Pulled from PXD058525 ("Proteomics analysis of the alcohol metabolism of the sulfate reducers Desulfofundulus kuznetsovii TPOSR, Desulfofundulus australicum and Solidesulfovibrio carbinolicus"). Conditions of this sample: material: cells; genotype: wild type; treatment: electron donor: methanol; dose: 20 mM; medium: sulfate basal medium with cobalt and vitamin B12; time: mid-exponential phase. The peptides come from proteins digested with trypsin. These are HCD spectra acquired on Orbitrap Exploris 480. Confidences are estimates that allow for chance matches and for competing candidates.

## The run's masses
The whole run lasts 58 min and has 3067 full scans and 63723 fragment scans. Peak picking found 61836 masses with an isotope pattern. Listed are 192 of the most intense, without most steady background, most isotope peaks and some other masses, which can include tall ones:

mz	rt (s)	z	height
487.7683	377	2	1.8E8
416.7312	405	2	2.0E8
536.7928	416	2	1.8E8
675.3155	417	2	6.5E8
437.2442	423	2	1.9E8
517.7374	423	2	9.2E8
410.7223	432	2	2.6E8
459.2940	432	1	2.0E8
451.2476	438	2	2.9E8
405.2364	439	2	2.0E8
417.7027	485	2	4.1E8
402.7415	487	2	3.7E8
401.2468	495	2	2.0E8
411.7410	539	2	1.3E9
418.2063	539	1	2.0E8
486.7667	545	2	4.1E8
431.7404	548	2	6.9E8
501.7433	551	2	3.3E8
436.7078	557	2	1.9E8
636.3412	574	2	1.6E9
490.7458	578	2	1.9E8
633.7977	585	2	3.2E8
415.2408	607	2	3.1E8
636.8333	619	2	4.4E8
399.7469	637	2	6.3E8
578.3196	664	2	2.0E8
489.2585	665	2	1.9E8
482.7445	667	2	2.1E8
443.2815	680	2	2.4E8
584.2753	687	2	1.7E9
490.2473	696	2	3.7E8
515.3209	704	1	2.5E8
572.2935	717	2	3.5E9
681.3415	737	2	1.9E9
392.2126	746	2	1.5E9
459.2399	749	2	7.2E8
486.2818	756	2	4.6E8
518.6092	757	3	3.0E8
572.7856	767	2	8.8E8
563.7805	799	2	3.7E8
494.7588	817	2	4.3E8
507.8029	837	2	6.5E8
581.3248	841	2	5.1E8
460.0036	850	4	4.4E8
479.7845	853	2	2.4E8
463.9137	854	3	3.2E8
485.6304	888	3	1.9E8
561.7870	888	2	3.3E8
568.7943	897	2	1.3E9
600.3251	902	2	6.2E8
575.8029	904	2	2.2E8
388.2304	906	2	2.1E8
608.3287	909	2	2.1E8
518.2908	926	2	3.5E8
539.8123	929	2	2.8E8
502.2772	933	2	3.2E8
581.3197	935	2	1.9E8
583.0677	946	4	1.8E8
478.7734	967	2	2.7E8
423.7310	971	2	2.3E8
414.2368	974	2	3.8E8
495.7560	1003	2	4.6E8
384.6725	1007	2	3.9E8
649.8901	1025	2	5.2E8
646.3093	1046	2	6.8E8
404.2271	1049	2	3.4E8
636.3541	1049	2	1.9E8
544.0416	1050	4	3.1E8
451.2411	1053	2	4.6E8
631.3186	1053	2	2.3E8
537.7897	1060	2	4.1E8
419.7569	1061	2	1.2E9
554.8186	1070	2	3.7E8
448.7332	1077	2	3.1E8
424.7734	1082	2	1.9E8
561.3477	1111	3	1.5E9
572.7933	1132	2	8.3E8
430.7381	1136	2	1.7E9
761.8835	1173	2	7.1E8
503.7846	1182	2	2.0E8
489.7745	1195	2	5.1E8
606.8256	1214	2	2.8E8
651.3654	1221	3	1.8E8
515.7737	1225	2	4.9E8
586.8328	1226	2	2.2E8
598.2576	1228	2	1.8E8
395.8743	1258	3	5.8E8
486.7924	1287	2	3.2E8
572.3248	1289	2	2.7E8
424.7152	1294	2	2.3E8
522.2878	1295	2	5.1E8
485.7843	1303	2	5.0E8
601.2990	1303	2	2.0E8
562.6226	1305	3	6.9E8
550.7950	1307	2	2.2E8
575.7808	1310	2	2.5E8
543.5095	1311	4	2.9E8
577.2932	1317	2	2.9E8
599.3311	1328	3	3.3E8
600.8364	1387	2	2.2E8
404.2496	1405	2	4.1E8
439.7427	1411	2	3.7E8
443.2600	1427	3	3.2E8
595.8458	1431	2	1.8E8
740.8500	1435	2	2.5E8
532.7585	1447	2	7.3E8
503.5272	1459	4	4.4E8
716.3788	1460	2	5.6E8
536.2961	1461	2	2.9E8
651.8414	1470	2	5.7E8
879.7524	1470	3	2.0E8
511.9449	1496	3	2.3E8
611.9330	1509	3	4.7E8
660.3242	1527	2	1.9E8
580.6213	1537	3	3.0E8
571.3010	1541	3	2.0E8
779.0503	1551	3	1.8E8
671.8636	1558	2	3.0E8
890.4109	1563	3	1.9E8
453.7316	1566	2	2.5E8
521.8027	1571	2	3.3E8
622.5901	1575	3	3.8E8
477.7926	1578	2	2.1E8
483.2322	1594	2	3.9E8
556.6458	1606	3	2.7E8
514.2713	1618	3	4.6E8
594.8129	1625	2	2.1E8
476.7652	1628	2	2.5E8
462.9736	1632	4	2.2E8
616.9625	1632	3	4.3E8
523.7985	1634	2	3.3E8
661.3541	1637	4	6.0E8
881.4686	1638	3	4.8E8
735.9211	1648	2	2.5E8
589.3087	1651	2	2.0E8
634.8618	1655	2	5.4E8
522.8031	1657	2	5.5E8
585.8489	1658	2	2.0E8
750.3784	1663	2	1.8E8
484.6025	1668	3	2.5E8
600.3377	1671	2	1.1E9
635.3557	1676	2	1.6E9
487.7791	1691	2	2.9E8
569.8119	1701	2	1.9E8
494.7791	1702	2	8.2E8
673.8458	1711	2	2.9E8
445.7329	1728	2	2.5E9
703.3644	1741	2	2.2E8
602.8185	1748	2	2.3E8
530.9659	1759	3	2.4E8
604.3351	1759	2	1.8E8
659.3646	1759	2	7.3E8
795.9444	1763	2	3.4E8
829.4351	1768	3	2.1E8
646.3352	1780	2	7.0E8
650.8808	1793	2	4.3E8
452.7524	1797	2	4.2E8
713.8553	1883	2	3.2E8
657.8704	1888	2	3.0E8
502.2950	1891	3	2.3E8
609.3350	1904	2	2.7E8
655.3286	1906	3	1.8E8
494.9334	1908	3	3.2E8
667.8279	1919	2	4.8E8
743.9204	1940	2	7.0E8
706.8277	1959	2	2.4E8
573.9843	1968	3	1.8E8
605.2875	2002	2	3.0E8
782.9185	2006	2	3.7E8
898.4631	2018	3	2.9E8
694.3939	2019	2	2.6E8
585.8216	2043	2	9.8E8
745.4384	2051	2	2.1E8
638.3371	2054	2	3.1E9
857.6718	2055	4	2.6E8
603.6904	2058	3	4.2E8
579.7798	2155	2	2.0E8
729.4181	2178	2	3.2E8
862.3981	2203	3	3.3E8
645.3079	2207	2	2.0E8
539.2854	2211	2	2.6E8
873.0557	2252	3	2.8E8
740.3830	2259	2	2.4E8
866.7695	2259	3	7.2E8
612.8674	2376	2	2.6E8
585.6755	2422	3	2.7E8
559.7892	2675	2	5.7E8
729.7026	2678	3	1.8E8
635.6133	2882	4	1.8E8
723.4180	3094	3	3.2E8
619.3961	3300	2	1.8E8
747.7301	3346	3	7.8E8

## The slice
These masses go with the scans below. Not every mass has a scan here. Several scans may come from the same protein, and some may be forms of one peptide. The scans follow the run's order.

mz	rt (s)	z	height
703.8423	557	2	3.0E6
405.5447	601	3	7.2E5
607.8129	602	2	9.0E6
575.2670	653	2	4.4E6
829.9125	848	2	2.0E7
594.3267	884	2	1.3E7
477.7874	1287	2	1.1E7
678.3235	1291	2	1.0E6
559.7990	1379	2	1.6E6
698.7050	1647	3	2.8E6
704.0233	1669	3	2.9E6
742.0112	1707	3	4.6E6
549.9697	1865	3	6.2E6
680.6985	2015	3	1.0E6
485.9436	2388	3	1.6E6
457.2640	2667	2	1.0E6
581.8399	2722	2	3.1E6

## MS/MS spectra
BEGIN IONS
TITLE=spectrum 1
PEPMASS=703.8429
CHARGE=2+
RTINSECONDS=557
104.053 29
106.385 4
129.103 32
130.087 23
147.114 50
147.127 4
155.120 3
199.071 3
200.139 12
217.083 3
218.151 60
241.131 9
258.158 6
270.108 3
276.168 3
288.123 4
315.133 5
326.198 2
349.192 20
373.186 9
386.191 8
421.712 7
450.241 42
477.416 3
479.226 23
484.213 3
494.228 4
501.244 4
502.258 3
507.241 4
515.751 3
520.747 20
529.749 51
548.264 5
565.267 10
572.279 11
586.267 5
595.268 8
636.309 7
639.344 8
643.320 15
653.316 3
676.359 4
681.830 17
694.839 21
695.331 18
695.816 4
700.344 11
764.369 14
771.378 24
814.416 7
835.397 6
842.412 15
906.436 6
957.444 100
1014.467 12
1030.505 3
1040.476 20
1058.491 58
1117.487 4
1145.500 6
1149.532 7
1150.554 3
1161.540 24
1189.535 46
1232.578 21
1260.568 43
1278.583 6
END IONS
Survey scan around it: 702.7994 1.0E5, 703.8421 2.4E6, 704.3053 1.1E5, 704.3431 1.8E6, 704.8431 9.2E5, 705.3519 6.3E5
Peptide: TRDQAAGAADTMAK
Reliability: high
Annotated peaks:
104.053,M immonium
129.103,y1-H2O
130.087,y1-NH3
147.114,y1
199.071,DT-H2O internal
200.139,y2-H2O
217.083,DT internal
218.151,y2
241.131,b2-NH3
258.158,b2
270.108,ADT-H2O internal
288.123,ADT internal
315.133,DQA internal
349.192,y3
373.186,b3
386.191,b8²⁺
421.712,b9²⁺
450.241,y4
479.226,b10²⁺
484.213,b4-NH3
501.244,b4
520.747,b11-H2O²⁺
529.749,b11²⁺
565.267,y5
572.279,b5
586.267,b12-H2O²⁺
595.268,b12²⁺
636.309,y6
643.320,b6
653.316,y13²⁺
694.839,precursor-H2O²⁺
695.331,precursor-NH3²⁺
700.344,b7
764.369,y8
771.378,b8
814.416,a9
835.397,y9
842.412,b9
906.436,y10
957.444,b10
1040.476,b11-H2O
1058.491,b11
1149.532,y12
1161.540,a12
1189.535,b12
1232.578,a13
1260.568,b13

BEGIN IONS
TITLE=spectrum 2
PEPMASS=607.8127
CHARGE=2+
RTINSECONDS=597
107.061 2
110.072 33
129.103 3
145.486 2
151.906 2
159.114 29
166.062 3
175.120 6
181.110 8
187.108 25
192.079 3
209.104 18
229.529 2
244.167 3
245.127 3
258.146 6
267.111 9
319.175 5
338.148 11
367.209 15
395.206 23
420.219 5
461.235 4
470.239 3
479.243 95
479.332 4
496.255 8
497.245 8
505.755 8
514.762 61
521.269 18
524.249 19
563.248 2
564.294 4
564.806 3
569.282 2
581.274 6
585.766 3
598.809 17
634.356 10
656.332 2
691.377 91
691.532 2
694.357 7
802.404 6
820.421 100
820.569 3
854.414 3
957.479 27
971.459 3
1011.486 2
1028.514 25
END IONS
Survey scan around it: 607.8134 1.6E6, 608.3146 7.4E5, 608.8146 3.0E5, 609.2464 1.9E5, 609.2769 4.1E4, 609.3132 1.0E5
Peptide: SVAHEGLTTGSR
Reliability: high
Annotated peaks:
110.072,H immonium
159.114,a2
175.120,y1
181.110,AH-CO internal
187.108,b2
209.104,AH internal
245.127,y2-NH3
258.146,b3
267.111,HE internal
319.175,y3
338.148,AHE internal
367.209,a4
395.206,b4
420.219,y4
470.239,y9-H2O²⁺
479.243,y9²⁺
496.255,a5
505.755,y10-H2O²⁺
514.762,y10²⁺
521.269,y5
524.249,b5
564.294,y11²⁺
581.274,b6
598.809,precursor-H2O²⁺
634.356,y6
691.377,y7
694.357,b7
802.404,y8-H2O
820.421,y8
957.479,y9
1011.486,y10-NH3
1028.514,y10

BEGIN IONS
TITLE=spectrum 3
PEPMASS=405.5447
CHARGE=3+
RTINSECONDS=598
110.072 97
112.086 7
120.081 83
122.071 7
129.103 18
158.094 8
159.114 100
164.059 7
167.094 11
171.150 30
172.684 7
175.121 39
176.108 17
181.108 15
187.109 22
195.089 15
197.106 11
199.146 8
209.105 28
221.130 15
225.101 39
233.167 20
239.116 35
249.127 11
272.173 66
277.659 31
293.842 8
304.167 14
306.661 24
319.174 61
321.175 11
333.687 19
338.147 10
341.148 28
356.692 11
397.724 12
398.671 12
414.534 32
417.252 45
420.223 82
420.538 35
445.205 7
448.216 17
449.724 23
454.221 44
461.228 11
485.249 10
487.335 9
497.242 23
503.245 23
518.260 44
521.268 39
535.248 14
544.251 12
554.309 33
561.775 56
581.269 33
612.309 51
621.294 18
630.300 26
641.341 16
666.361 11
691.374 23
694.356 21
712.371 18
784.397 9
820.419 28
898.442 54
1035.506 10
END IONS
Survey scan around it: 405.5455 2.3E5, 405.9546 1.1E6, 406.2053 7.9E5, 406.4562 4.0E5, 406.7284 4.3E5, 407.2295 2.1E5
The same neutral mass as scan 2, at another charge and at about the same time. The peaks in common include scan 2's b6, b7, y1, y3, y4, y5, y7 and y8.
Peptide: SVAHEGLTTGSR
Reliability: high
Annotated peaks:
110.072,H immonium
112.086,R-NH3 immonium
158.094,y1-NH3
159.114,a2
175.121,y1
187.109,b2
319.174,y3
338.147,AHE internal
420.223,y4
521.268,y5
581.269,b6
666.361,a7
691.374,y7
694.356,b7
820.419,y8
Further peaks fit a co-eluting peptide: IFTHSHGEASHIER [z=4] - y4 554.309, y5 641.341, y8 898.442, y9 1035.506

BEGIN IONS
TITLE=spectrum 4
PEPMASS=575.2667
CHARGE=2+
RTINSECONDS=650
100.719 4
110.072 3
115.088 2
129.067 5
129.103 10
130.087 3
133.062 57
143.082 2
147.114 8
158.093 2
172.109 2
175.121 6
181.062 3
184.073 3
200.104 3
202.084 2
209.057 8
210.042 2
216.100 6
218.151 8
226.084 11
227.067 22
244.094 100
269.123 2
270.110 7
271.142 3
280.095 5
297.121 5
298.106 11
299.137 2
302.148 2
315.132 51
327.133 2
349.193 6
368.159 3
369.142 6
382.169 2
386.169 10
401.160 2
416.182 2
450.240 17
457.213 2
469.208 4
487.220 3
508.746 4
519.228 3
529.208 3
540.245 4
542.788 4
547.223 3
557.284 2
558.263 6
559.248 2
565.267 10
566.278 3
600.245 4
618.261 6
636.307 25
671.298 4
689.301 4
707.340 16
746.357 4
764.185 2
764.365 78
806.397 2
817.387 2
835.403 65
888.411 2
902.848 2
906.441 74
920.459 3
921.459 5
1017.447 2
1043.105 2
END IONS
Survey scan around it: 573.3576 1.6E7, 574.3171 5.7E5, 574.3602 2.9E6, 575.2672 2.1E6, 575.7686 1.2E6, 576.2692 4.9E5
Compared with scan 1, this peptide measures about 257.15 Da lighter. Shared peaks include that scan's y2, y3, y4, y5, y6, y8, y9 and y10. Moved by the same mass: scan 1's b4 to 244.094 (b2 here), b5 to 315.132 (b3 here), b6 to 386.169 (b4 here).
Peptide: DQAAGAADTMAK
Reliability: high
Annotated peaks:
115.088,AA-CO internal
129.067,AG internal
129.103,y1-H2O
130.087,y1-NH3
143.082,AA internal
147.114,y1
172.109,QA-CO internal
200.104,QA internal
216.100,a2
218.151,y2
226.084,b2-H2O
227.067,b2-NH3
244.094,b2
271.142,QAA internal
297.121,b3-H2O
298.106,b3-NH3
315.132,b3
349.193,y3
368.159,b4-H2O
369.142,b4-NH3
386.169,b4
450.240,y4
508.746,y11-H2O²⁺
565.267,y5
636.307,y6
707.340,y7
746.357,y8-H2O
764.365,y8
817.387,y9-H2O
835.403,y9
906.441,y10

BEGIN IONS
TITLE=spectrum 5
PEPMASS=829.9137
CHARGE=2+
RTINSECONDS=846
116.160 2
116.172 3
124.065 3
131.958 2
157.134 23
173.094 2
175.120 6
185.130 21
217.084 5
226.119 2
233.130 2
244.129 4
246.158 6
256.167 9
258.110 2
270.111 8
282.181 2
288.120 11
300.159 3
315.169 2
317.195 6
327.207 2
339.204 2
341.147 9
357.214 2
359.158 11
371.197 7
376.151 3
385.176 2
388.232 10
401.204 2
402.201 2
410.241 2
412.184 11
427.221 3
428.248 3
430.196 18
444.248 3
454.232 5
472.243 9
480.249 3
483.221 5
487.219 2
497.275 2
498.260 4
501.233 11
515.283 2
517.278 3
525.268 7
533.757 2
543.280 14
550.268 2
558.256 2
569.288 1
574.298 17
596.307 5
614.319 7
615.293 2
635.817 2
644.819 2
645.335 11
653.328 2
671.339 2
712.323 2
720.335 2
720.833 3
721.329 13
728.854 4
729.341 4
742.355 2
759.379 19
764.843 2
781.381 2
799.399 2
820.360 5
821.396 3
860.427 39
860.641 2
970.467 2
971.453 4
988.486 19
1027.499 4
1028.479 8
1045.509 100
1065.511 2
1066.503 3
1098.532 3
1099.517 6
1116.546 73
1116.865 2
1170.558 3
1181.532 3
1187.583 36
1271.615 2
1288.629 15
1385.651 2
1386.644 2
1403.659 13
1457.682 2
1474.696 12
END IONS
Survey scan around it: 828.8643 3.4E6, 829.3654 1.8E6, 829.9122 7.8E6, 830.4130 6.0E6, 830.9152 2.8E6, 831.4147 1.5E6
Peptide: AIADTAAGQTNAGEAAAR
Reliability: high
Annotated peaks:
157.134,a2
173.094,TA internal
175.120,y1
185.130,b2
217.084,DT internal
226.119,TAA-H2O internal
244.129,TAA internal
246.158,y2
256.167,b3
258.110,AGE internal
270.111,ADT-H2O internal
288.120,ADT internal
300.159,IAD internal
317.195,y3
359.158,ADTA internal
371.197,b4
388.232,y4
401.204,IADT internal
444.248,a5
454.232,b5-H2O
472.243,b5
515.283,a6
517.278,y5
525.268,b6-H2O
543.280,b6
550.268,y12-NH3²⁺
574.298,y6
596.307,b7-H2O
614.319,b7
635.817,y14-H2O²⁺
644.819,y14²⁺
645.335,y7
653.328,b8-H2O
671.339,b8
729.341,y16-NH3²⁺
742.355,y8-NH3
759.379,y8
781.381,b9-H2O
799.399,b9
821.396,precursor-NH3²⁺
860.427,y9
970.467,y10-H2O
971.453,y10-NH3
988.486,y10
1027.499,y11-H2O
1028.479,y11-NH3
1045.509,y11
1098.532,y12-H2O
1099.517,y12-NH3
1116.546,y12
1170.558,y13-NH3
1187.583,y13
1271.615,y14-NH3
1288.629,y14
1385.651,y15-H2O
1386.644,y15-NH3
1403.659,y15
1457.682,y16-NH3
1474.696,y16

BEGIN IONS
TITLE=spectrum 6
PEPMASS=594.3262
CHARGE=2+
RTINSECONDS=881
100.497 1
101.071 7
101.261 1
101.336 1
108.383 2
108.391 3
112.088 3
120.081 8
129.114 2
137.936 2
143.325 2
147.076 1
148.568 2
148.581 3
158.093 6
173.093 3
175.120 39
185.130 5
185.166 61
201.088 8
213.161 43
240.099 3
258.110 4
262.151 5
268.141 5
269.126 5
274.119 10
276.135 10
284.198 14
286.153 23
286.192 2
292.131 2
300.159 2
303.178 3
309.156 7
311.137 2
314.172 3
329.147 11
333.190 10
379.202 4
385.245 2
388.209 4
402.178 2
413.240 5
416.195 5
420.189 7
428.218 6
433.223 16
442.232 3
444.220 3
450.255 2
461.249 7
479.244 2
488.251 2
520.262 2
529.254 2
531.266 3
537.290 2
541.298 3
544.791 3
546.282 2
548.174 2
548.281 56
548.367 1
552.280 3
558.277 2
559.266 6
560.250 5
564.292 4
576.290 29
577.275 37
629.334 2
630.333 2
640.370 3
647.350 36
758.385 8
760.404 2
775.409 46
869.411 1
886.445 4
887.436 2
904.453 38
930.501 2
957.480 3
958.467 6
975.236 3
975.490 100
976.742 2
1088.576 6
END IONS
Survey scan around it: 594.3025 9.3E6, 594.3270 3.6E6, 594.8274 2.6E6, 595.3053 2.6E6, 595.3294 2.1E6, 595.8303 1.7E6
Peptide: VLAEQVSQASR
Reliability: high
Annotated peaks:
101.071,Q immonium
112.088,R-NH3 immonium
129.114,R immonium
158.093,y1-NH3
173.093,AE-CO internal
175.120,y1
185.130,LA internal
185.166,a2
201.088,AE internal
213.161,b2
262.151,y2
284.198,b3
314.172,LAE internal
333.190,y3
379.202,y7-H2O²⁺
385.245,a4
388.209,y7²⁺
413.240,b4
442.232,LAEQ internal
444.220,y4-NH3
461.249,y4
479.244,y9-H2O²⁺
488.251,y9²⁺
541.298,b5
544.791,y10²⁺
548.281,y5
629.334,y6-H2O
640.370,b6
647.350,y6
758.385,y7-NH3
775.409,y7
886.445,y8-H2O
904.453,y8
957.480,y9-H2O
958.467,y9-NH3
975.490,y9
1088.576,y10
Further peaks fit a co-eluting peptide: EQAVTAAAAEAR [z=2] - b2 258.110, b3 329.147, b4 428.218, y8 760.404, y10 930.501

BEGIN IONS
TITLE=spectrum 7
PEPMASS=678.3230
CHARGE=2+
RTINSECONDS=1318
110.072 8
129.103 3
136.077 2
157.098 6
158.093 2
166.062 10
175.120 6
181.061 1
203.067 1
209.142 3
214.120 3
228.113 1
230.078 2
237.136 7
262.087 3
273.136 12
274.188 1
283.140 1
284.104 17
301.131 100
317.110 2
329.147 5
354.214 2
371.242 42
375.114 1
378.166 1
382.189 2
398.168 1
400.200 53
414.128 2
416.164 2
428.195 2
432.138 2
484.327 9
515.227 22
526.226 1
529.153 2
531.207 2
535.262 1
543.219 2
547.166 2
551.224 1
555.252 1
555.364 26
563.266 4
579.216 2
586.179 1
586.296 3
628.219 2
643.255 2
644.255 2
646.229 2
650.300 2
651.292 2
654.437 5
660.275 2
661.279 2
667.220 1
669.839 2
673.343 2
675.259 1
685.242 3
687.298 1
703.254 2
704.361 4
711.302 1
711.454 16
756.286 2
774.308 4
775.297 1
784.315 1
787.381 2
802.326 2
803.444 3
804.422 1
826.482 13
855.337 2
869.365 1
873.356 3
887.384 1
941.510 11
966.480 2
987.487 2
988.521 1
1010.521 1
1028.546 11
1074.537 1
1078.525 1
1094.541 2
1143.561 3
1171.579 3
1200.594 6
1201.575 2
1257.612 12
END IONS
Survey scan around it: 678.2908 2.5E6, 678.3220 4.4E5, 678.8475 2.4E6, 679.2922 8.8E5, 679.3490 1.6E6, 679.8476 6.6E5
Peptide: NM[Oxidation]QYVSDDLVR
Reliability: fairly high
Annotated peaks:
136.077,Y immonium
158.093,y1-NH3
175.120,y1
262.087,b2
274.188,y2
704.361,y6
1094.541,y9

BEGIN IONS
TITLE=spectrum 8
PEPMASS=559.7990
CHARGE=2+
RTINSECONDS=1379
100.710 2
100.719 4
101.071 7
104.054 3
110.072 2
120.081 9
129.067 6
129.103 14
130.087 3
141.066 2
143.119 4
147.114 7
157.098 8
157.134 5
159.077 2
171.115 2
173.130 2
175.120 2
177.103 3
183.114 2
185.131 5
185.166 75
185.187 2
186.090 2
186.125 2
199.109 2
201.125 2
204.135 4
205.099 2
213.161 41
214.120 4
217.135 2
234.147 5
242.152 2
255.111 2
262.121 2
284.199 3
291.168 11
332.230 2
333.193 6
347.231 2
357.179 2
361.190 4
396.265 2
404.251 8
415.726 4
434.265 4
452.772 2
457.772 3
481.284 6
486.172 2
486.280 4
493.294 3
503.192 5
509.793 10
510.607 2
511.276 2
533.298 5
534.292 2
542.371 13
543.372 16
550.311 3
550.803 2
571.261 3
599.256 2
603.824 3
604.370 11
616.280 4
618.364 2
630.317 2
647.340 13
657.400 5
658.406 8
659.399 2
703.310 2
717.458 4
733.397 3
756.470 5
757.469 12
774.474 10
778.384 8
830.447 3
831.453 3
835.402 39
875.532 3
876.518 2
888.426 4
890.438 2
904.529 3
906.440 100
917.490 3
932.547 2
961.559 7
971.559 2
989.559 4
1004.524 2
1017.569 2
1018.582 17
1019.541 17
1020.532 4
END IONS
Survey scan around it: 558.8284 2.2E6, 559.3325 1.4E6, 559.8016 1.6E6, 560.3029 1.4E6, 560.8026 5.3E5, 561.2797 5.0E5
Peptide: VLAGMNELSGK
Reliability: high
Annotated peaks:
101.071,AG-CO internal
104.054,M immonium
129.067,AG internal
129.103,y1-H2O
130.087,y1-NH3
147.114,y1
157.134,LA-CO internal
173.130,LS-CO internal
183.114,LS-H2O internal
185.131,LA internal
185.166,a2
186.125,y2-H2O
201.125,LS internal
204.135,y2
213.161,b2
242.152,LAG internal
284.199,b3
291.168,y3
357.179,NEL internal
404.251,y4
533.298,y5
630.317,y6-NH3
647.340,y6
778.384,y7
835.402,y8
888.426,y9-H2O
906.440,y9

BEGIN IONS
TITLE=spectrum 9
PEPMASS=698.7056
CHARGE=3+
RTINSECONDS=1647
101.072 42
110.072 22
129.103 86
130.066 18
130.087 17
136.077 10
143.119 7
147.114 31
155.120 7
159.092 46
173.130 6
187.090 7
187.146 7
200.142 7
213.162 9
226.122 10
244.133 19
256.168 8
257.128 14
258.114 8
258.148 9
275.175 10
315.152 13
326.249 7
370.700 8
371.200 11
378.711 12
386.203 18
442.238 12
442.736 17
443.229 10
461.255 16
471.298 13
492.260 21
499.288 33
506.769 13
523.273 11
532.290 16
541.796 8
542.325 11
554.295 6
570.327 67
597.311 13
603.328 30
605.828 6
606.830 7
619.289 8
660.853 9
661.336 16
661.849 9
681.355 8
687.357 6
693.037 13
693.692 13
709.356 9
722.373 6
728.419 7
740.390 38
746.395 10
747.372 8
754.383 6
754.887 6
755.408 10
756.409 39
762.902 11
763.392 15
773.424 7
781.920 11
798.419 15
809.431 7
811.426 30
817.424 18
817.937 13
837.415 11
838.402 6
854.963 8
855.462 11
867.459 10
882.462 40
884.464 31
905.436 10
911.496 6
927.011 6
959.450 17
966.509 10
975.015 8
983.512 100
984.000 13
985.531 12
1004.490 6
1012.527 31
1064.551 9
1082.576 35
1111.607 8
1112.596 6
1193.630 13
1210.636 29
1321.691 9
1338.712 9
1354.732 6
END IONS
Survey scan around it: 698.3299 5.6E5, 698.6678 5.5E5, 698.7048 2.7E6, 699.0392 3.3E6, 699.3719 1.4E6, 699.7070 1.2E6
Peptide: KDAALAWQQVTAAHAAWQK
Reliability: high
Annotated peaks:
101.072,Q immonium
110.072,H immonium
129.103,y1-H2O
130.087,y1-NH3
147.114,y1
159.092,W immonium
226.122,b2-H2O
244.133,b2
256.168,AAL internal
257.128,QQ internal
258.148,y2-NH3
275.175,y2
370.700,y6²⁺
378.711,b7²⁺
386.203,b4
442.736,b8²⁺
461.255,y3
471.298,a5
492.260,y9²⁺
499.288,b5
506.769,b9²⁺
532.290,y4
541.796,y10²⁺
570.327,b6
597.311,y11-NH3²⁺
603.328,y5
605.828,y11²⁺
606.830,b11²⁺
660.853,y12-H2O²⁺
661.336,y12-NH3²⁺
693.037,precursor-NH3³⁺
728.419,a7
740.390,y6
746.395,b14²⁺
754.383,y13-NH3²⁺
754.887,y13-NH3²⁺ 13C
756.409,b7
762.902,y13²⁺
781.920,b15²⁺
798.419,y14²⁺
811.426,y7
817.424,b16²⁺
854.963,y15²⁺
855.462,y15²⁺ 13C
867.459,b8-NH3
882.462,y8
884.464,b8
983.512,y9
1012.527,b9
1064.551,y10-H2O
1082.576,y10
1111.607,b10
1193.630,y11-NH3
1210.636,y11
1321.691,y12-NH3
1338.712,y12
1354.732,b13

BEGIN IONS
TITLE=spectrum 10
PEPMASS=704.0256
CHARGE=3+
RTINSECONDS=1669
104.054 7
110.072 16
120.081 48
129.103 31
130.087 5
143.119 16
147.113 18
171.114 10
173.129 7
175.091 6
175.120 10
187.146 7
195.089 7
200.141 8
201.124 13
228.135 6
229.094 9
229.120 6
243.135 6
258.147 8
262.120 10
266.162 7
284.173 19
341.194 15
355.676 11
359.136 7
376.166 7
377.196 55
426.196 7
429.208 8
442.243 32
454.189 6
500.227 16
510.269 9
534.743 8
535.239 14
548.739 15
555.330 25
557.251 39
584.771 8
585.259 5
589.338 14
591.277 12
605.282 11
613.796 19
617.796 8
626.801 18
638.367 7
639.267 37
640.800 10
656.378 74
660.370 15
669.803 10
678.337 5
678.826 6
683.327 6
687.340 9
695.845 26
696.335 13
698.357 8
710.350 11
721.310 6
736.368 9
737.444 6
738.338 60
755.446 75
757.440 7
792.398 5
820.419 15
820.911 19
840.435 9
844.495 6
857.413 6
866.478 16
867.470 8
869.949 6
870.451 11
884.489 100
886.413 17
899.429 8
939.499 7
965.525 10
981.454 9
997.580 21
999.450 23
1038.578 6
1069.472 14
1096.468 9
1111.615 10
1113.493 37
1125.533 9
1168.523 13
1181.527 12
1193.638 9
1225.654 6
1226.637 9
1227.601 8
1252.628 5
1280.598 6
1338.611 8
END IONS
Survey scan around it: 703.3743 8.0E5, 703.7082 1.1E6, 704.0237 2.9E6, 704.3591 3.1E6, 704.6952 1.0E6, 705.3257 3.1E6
Peptide: AMNHGQVFNNLEVTITGHK
Reliability: high
Annotated peaks:
104.054,M immonium
110.072,H immonium
120.081,F immonium
129.103,y1-H2O
130.087,y1-NH3
147.113,y1
173.129,VT-CO internal
175.091,a2
195.089,HG internal
200.141,QV-CO internal
201.124,VT internal
228.135,QV internal
229.094,NN internal
229.120,EV internal
243.135,LE internal
262.120,FN internal
266.162,y2-H2O
284.173,y2
341.194,y3
376.166,FNN internal
426.196,a4
442.243,y4
454.189,b4
500.227,b9²⁺
548.739,b10-NH3²⁺
555.330,y5
557.251,b10²⁺
605.282,b11-NH3²⁺
613.796,b11²⁺
638.367,y6-H2O
639.267,b6
656.378,y6
669.803,b12-NH3²⁺
698.357,precursor-NH3³⁺
721.310,b7-NH3
738.338,b7
755.446,y7
866.478,y8-H2O
867.470,y8-NH3
884.489,y8
997.580,y9
999.450,b9
1096.468,b10-NH3
1111.615,y10
1113.493,b10
1225.654,y11

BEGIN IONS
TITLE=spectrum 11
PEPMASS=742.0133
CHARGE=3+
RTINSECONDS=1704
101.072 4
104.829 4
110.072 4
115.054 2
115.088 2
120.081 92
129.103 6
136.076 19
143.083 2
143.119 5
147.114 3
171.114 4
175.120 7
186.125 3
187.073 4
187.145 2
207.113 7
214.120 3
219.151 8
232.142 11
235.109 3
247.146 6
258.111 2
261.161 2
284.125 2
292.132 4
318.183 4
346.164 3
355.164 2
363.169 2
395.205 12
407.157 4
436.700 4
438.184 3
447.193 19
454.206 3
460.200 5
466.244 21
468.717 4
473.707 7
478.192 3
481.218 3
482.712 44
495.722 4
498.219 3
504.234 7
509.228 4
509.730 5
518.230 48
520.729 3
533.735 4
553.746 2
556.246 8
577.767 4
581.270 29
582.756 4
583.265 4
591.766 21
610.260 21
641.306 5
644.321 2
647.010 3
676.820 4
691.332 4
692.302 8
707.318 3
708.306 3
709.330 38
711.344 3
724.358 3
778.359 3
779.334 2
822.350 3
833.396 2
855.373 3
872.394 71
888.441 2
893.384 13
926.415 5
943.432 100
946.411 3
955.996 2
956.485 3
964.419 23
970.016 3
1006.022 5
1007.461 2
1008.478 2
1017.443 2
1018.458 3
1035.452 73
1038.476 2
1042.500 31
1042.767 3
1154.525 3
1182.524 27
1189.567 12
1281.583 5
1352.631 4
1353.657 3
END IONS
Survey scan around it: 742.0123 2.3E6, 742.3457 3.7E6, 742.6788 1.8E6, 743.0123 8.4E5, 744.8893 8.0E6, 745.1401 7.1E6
Peptide: AGQSHEPADAAFVAYQDAYGR
Reliability: high
Annotated peaks:
101.072,a2
110.072,H immonium
115.088,AA-CO internal
120.081,F immonium
136.076,Y immonium
143.083,AA internal
143.119,VA-CO internal
171.114,VA internal
175.120,y1
187.073,AD internal
207.113,AY-CO internal
219.151,FV-CO internal
232.142,y2
235.109,AY internal
247.146,FV internal
258.111,ADA internal
284.125,PAD internal
292.132,YQ internal
318.183,AFV internal
346.164,y6-H2O²⁺
355.164,y6²⁺
363.169,AYQ internal
395.205,y3
407.157,YQD internal
436.700,y7²⁺
438.184,b9-H2O²⁺
447.193,b9²⁺
466.244,y4
473.707,b10-H2O²⁺
478.192,AYQD internal
481.218,b5
482.712,b10²⁺
509.228,b11-H2O²⁺
509.730,b11-H2O²⁺ 13C
518.230,b11²⁺
581.270,y5
582.756,b12-H2O²⁺
591.766,b12²⁺
610.260,b6
641.306,b13²⁺
676.820,b14²⁺
692.302,y6-NH3
707.318,b7
709.330,y6
778.359,b8
855.373,y7-NH3
872.394,y7
893.384,b9
943.432,y8
946.411,b10-H2O
964.419,b10
1007.461,a11
1017.443,b11-H2O
1035.452,b11
1042.500,y9
1154.525,a12
1182.524,b12
1189.567,y10
1281.583,b13
1352.631,b14

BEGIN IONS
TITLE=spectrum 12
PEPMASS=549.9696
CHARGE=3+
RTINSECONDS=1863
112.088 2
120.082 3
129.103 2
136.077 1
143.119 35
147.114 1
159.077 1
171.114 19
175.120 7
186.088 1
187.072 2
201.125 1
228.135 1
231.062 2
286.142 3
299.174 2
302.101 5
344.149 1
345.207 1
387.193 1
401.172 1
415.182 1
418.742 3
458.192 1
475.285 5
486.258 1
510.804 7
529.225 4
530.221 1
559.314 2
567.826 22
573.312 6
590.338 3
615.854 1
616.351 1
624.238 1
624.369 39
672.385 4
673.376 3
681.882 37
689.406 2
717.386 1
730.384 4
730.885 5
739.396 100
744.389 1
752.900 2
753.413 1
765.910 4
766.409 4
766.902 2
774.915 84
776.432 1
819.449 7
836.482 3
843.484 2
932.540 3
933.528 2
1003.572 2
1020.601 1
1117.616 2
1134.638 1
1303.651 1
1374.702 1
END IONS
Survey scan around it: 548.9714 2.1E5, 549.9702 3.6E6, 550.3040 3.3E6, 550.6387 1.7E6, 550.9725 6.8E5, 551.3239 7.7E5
Peptide: VADDLNALFVGTTRR
Reliability: high
Annotated peaks:
112.088,R-NH3 immonium
120.082,F immonium
143.119,a2
159.077,GT internal
171.114,b2
175.120,y1
186.088,NA internal
187.072,AD internal
228.135,LN internal
231.062,DD internal
286.142,b3
299.174,LNA internal
302.101,ADD internal
344.149,DDL internal
345.207,y6²⁺
401.172,b4
415.182,ADDL internal
418.742,y7²⁺
458.192,DDLN internal
475.285,y8²⁺
510.804,y9²⁺
559.314,y10-NH3²⁺
567.826,y10²⁺
573.312,y5-NH3
590.338,y5
615.854,y11-NH3²⁺
616.351,y11-NH3²⁺ 13C
624.369,y11²⁺
672.385,y6-NH3
681.882,y12²⁺
689.406,y6
730.384,y13-H2O²⁺
730.885,y13-NH3²⁺
739.396,y13²⁺
765.910,y14-H2O²⁺
766.409,y14-H2O²⁺ 13C
774.915,y14²⁺
819.449,y7-NH3
836.482,y7
932.540,y8-NH3
1003.572,y9-NH3
1020.601,y9
1117.616,y10-NH3
1134.638,y10

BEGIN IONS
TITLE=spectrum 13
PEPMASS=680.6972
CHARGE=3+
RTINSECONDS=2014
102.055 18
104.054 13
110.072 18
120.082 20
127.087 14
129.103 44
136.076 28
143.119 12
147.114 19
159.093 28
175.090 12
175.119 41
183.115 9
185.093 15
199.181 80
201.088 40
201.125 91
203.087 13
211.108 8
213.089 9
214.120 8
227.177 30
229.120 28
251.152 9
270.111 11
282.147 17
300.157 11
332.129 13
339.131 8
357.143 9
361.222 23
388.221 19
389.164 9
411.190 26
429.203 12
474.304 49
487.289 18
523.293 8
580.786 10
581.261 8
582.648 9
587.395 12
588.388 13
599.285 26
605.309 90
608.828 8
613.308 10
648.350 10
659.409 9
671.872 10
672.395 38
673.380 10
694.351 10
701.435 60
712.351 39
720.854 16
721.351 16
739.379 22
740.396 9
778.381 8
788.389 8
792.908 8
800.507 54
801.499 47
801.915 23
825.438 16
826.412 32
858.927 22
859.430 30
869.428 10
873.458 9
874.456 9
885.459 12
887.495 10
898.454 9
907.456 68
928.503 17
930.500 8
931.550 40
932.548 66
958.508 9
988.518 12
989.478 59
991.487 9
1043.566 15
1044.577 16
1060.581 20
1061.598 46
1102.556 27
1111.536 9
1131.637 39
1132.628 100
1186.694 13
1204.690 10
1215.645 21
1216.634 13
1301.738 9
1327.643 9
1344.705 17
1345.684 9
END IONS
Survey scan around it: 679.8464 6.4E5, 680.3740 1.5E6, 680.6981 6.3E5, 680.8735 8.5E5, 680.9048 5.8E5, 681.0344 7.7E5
Peptide: LLPDGSLELIYSHDVGPSK
Reliability: high
Annotated peaks:
102.055,E immonium
110.072,H immonium
129.103,y1-H2O
136.076,Y immonium
147.114,y1
199.181,a2
227.177,b2
270.111,PDG internal
357.143,PDGS internal
388.221,y4
487.289,y5
605.309,y17³⁺
739.379,y7
792.908,y15-NH3²⁺
825.438,b8
826.412,y8
858.927,y16²⁺
859.430,y16²⁺ 13C
898.454,y17-H2O²⁺
907.456,y17²⁺
989.478,y9
1102.556,y10
1215.645,y11
1344.705,y12
Further peaks fit a co-eluting peptide: EVAEMVNIISVR [z=2] - y1 175.119, b2 229.120, b3 300.157, y3 361.222, b4 429.203, y4 474.304, y5 587.395, y6 701.435, y7 800.507, y8 931.550

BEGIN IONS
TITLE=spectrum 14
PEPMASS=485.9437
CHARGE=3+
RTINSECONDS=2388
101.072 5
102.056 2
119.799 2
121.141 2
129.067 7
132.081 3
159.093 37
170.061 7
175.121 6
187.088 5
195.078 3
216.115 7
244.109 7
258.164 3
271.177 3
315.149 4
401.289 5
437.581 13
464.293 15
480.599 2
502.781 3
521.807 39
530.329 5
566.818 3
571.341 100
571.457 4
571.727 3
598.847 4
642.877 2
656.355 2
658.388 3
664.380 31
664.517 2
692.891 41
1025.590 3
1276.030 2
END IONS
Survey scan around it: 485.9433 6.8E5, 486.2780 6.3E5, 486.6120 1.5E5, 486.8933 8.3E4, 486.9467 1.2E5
Peptide: AGWVDRIQEILR
Reliability: high
Annotated peaks:
101.072,a2
102.056,E immonium
129.067,b2
159.093,W immonium
175.121,y1
216.115,GW-CO internal
244.109,GW internal
271.177,y2-NH3
315.149,b3
401.289,y3
464.293,y7²⁺
521.807,y8²⁺
530.329,y4
571.341,y9²⁺
658.388,y5
664.380,y10²⁺
692.891,y11²⁺

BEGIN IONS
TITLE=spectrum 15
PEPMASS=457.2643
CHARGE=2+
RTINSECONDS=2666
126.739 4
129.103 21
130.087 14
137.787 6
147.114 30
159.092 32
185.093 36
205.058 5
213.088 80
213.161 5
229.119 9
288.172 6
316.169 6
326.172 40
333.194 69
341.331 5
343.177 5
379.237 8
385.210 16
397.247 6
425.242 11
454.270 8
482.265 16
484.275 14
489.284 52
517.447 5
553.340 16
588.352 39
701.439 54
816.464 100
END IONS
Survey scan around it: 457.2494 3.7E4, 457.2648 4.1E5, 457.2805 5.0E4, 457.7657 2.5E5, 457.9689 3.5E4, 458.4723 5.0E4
Peptide: PDLVGVWK
Reliability: high
Annotated peaks:
129.103,y1-H2O
130.087,y1-NH3
147.114,y1
159.092,W immonium
185.093,a2
213.088,b2
213.161,LV internal
229.119,DL internal
316.169,y2-NH3
326.172,b3
333.194,y2
343.177,GVW internal
385.210,DLVG internal
397.247,a4
425.242,b4
454.270,a5
482.265,b5
489.284,y4
588.352,y5
701.439,y6
816.464,y7

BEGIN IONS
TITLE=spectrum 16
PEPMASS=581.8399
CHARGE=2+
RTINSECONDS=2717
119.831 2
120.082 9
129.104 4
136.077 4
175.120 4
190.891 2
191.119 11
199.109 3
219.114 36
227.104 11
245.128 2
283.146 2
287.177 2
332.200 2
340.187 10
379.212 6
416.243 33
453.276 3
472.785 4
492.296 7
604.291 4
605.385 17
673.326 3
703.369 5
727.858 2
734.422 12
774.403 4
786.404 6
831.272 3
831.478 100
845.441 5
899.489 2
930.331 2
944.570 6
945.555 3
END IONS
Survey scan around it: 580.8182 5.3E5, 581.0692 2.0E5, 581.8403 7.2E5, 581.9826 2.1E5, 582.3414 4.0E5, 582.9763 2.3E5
Peptide: FAIPEIIFGR
Reliability: high
Annotated peaks:
120.082,F immonium
175.120,y1
191.119,a2
199.109,PE-CO internal
219.114,b2
227.104,PE internal
332.200,b3
340.187,IPE internal
379.212,y3
416.243,y7²⁺
453.276,IPEI internal
472.785,y8²⁺
492.296,y4
605.385,y5
734.422,y6
831.478,y7
944.570,y8

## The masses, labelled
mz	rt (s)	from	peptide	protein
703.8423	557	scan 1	TRDQAAGAADTMAK	Methyl-accepting chemotaxis protein (A0A4P6HPR1)
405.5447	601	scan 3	SVAHEGLTTGSR	Lipocalin-like domain-containing protein (A0A4P6HQ33)
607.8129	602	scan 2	SVAHEGLTTGSR	Lipocalin-like domain-containing protein (A0A4P6HQ33)
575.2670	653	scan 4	DQAAGAADTMAK	Methyl-accepting chemotaxis protein (A0A4P6HPR1)
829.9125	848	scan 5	AIADTAAGQTNAGEAAAR	Methyl-accepting chemotaxis protein (A0A4P6HPR1)
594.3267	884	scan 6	VLAEQVSQASR	Methyl-accepting chemotaxis protein (A0A4P6HPR1)
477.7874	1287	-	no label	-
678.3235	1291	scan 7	NM[Oxidation]QYVSDDLVR	LysM domain-containing protein (A0A4P6HG40)
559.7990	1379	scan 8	VLAGMNELSGK	Methyl-accepting chemotaxis protein (A0A4P6HPR1)
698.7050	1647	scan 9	KDAALAWQQVTAAHAAWQK	LysM domain-containing protein (A0A4P6HG40)
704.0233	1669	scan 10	AMNHGQVFNNLEVTITGHK	Methyl-accepting chemotaxis protein (A0A4P6HPR1)
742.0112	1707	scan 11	AGQSHEPADAAFVAYQDAYGR	LysM domain-containing protein (A0A4P6HG40)
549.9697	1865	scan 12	VADDLNALFVGTTRR	Methyl-accepting chemotaxis protein (A0A4P6HPR1)
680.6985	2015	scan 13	LLPDGSLELIYSHDVGPSK	Lipocalin-like domain-containing protein (A0A4P6HQ33)
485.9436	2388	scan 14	AGWVDRIQEILR	Alcohol dehydrogenase (A0A4P6HFH8)
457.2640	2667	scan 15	PDLVGVWK	Lipocalin-like domain-containing protein (A0A4P6HQ33)
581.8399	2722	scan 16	FAIPEIIFGR	Alcohol dehydrogenase (A0A4P6HFH8)

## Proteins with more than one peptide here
- Scans 1, 4, 5, 6, 8, 10 and 12: 7 peptides of Methyl-accepting chemotaxis protein (C3Y92_16180, A0A4P6HPR1, Solidesulfovibrio carbinolicus). These scans cover residues 165-183, 250-260, 300-324, 453-470 and 499-513 of its 513 residues.
- Scans 2, 3, 13 and 15: 3 peptides of Lipocalin-like domain-containing protein (C3Y92_17265, A0A4P6HQ33, Solidesulfovibrio carbinolicus). These scans cover residues 29-48 and 113-131 of its 143 residues.
- Scans 7, 9 and 11: 3 peptides of LysM domain-containing protein (C3Y92_01090, A0A4P6HG40, Solidesulfovibrio carbinolicus). These scans cover residues 34-84 of its 242 residues.
- Scans 14 and 16: 2 peptides of Alcohol dehydrogenase (C3Y92_00795, A0A4P6HFH8, Solidesulfovibrio carbinolicus). These scans cover residues 6-15 and 44-55 of its 380 residues.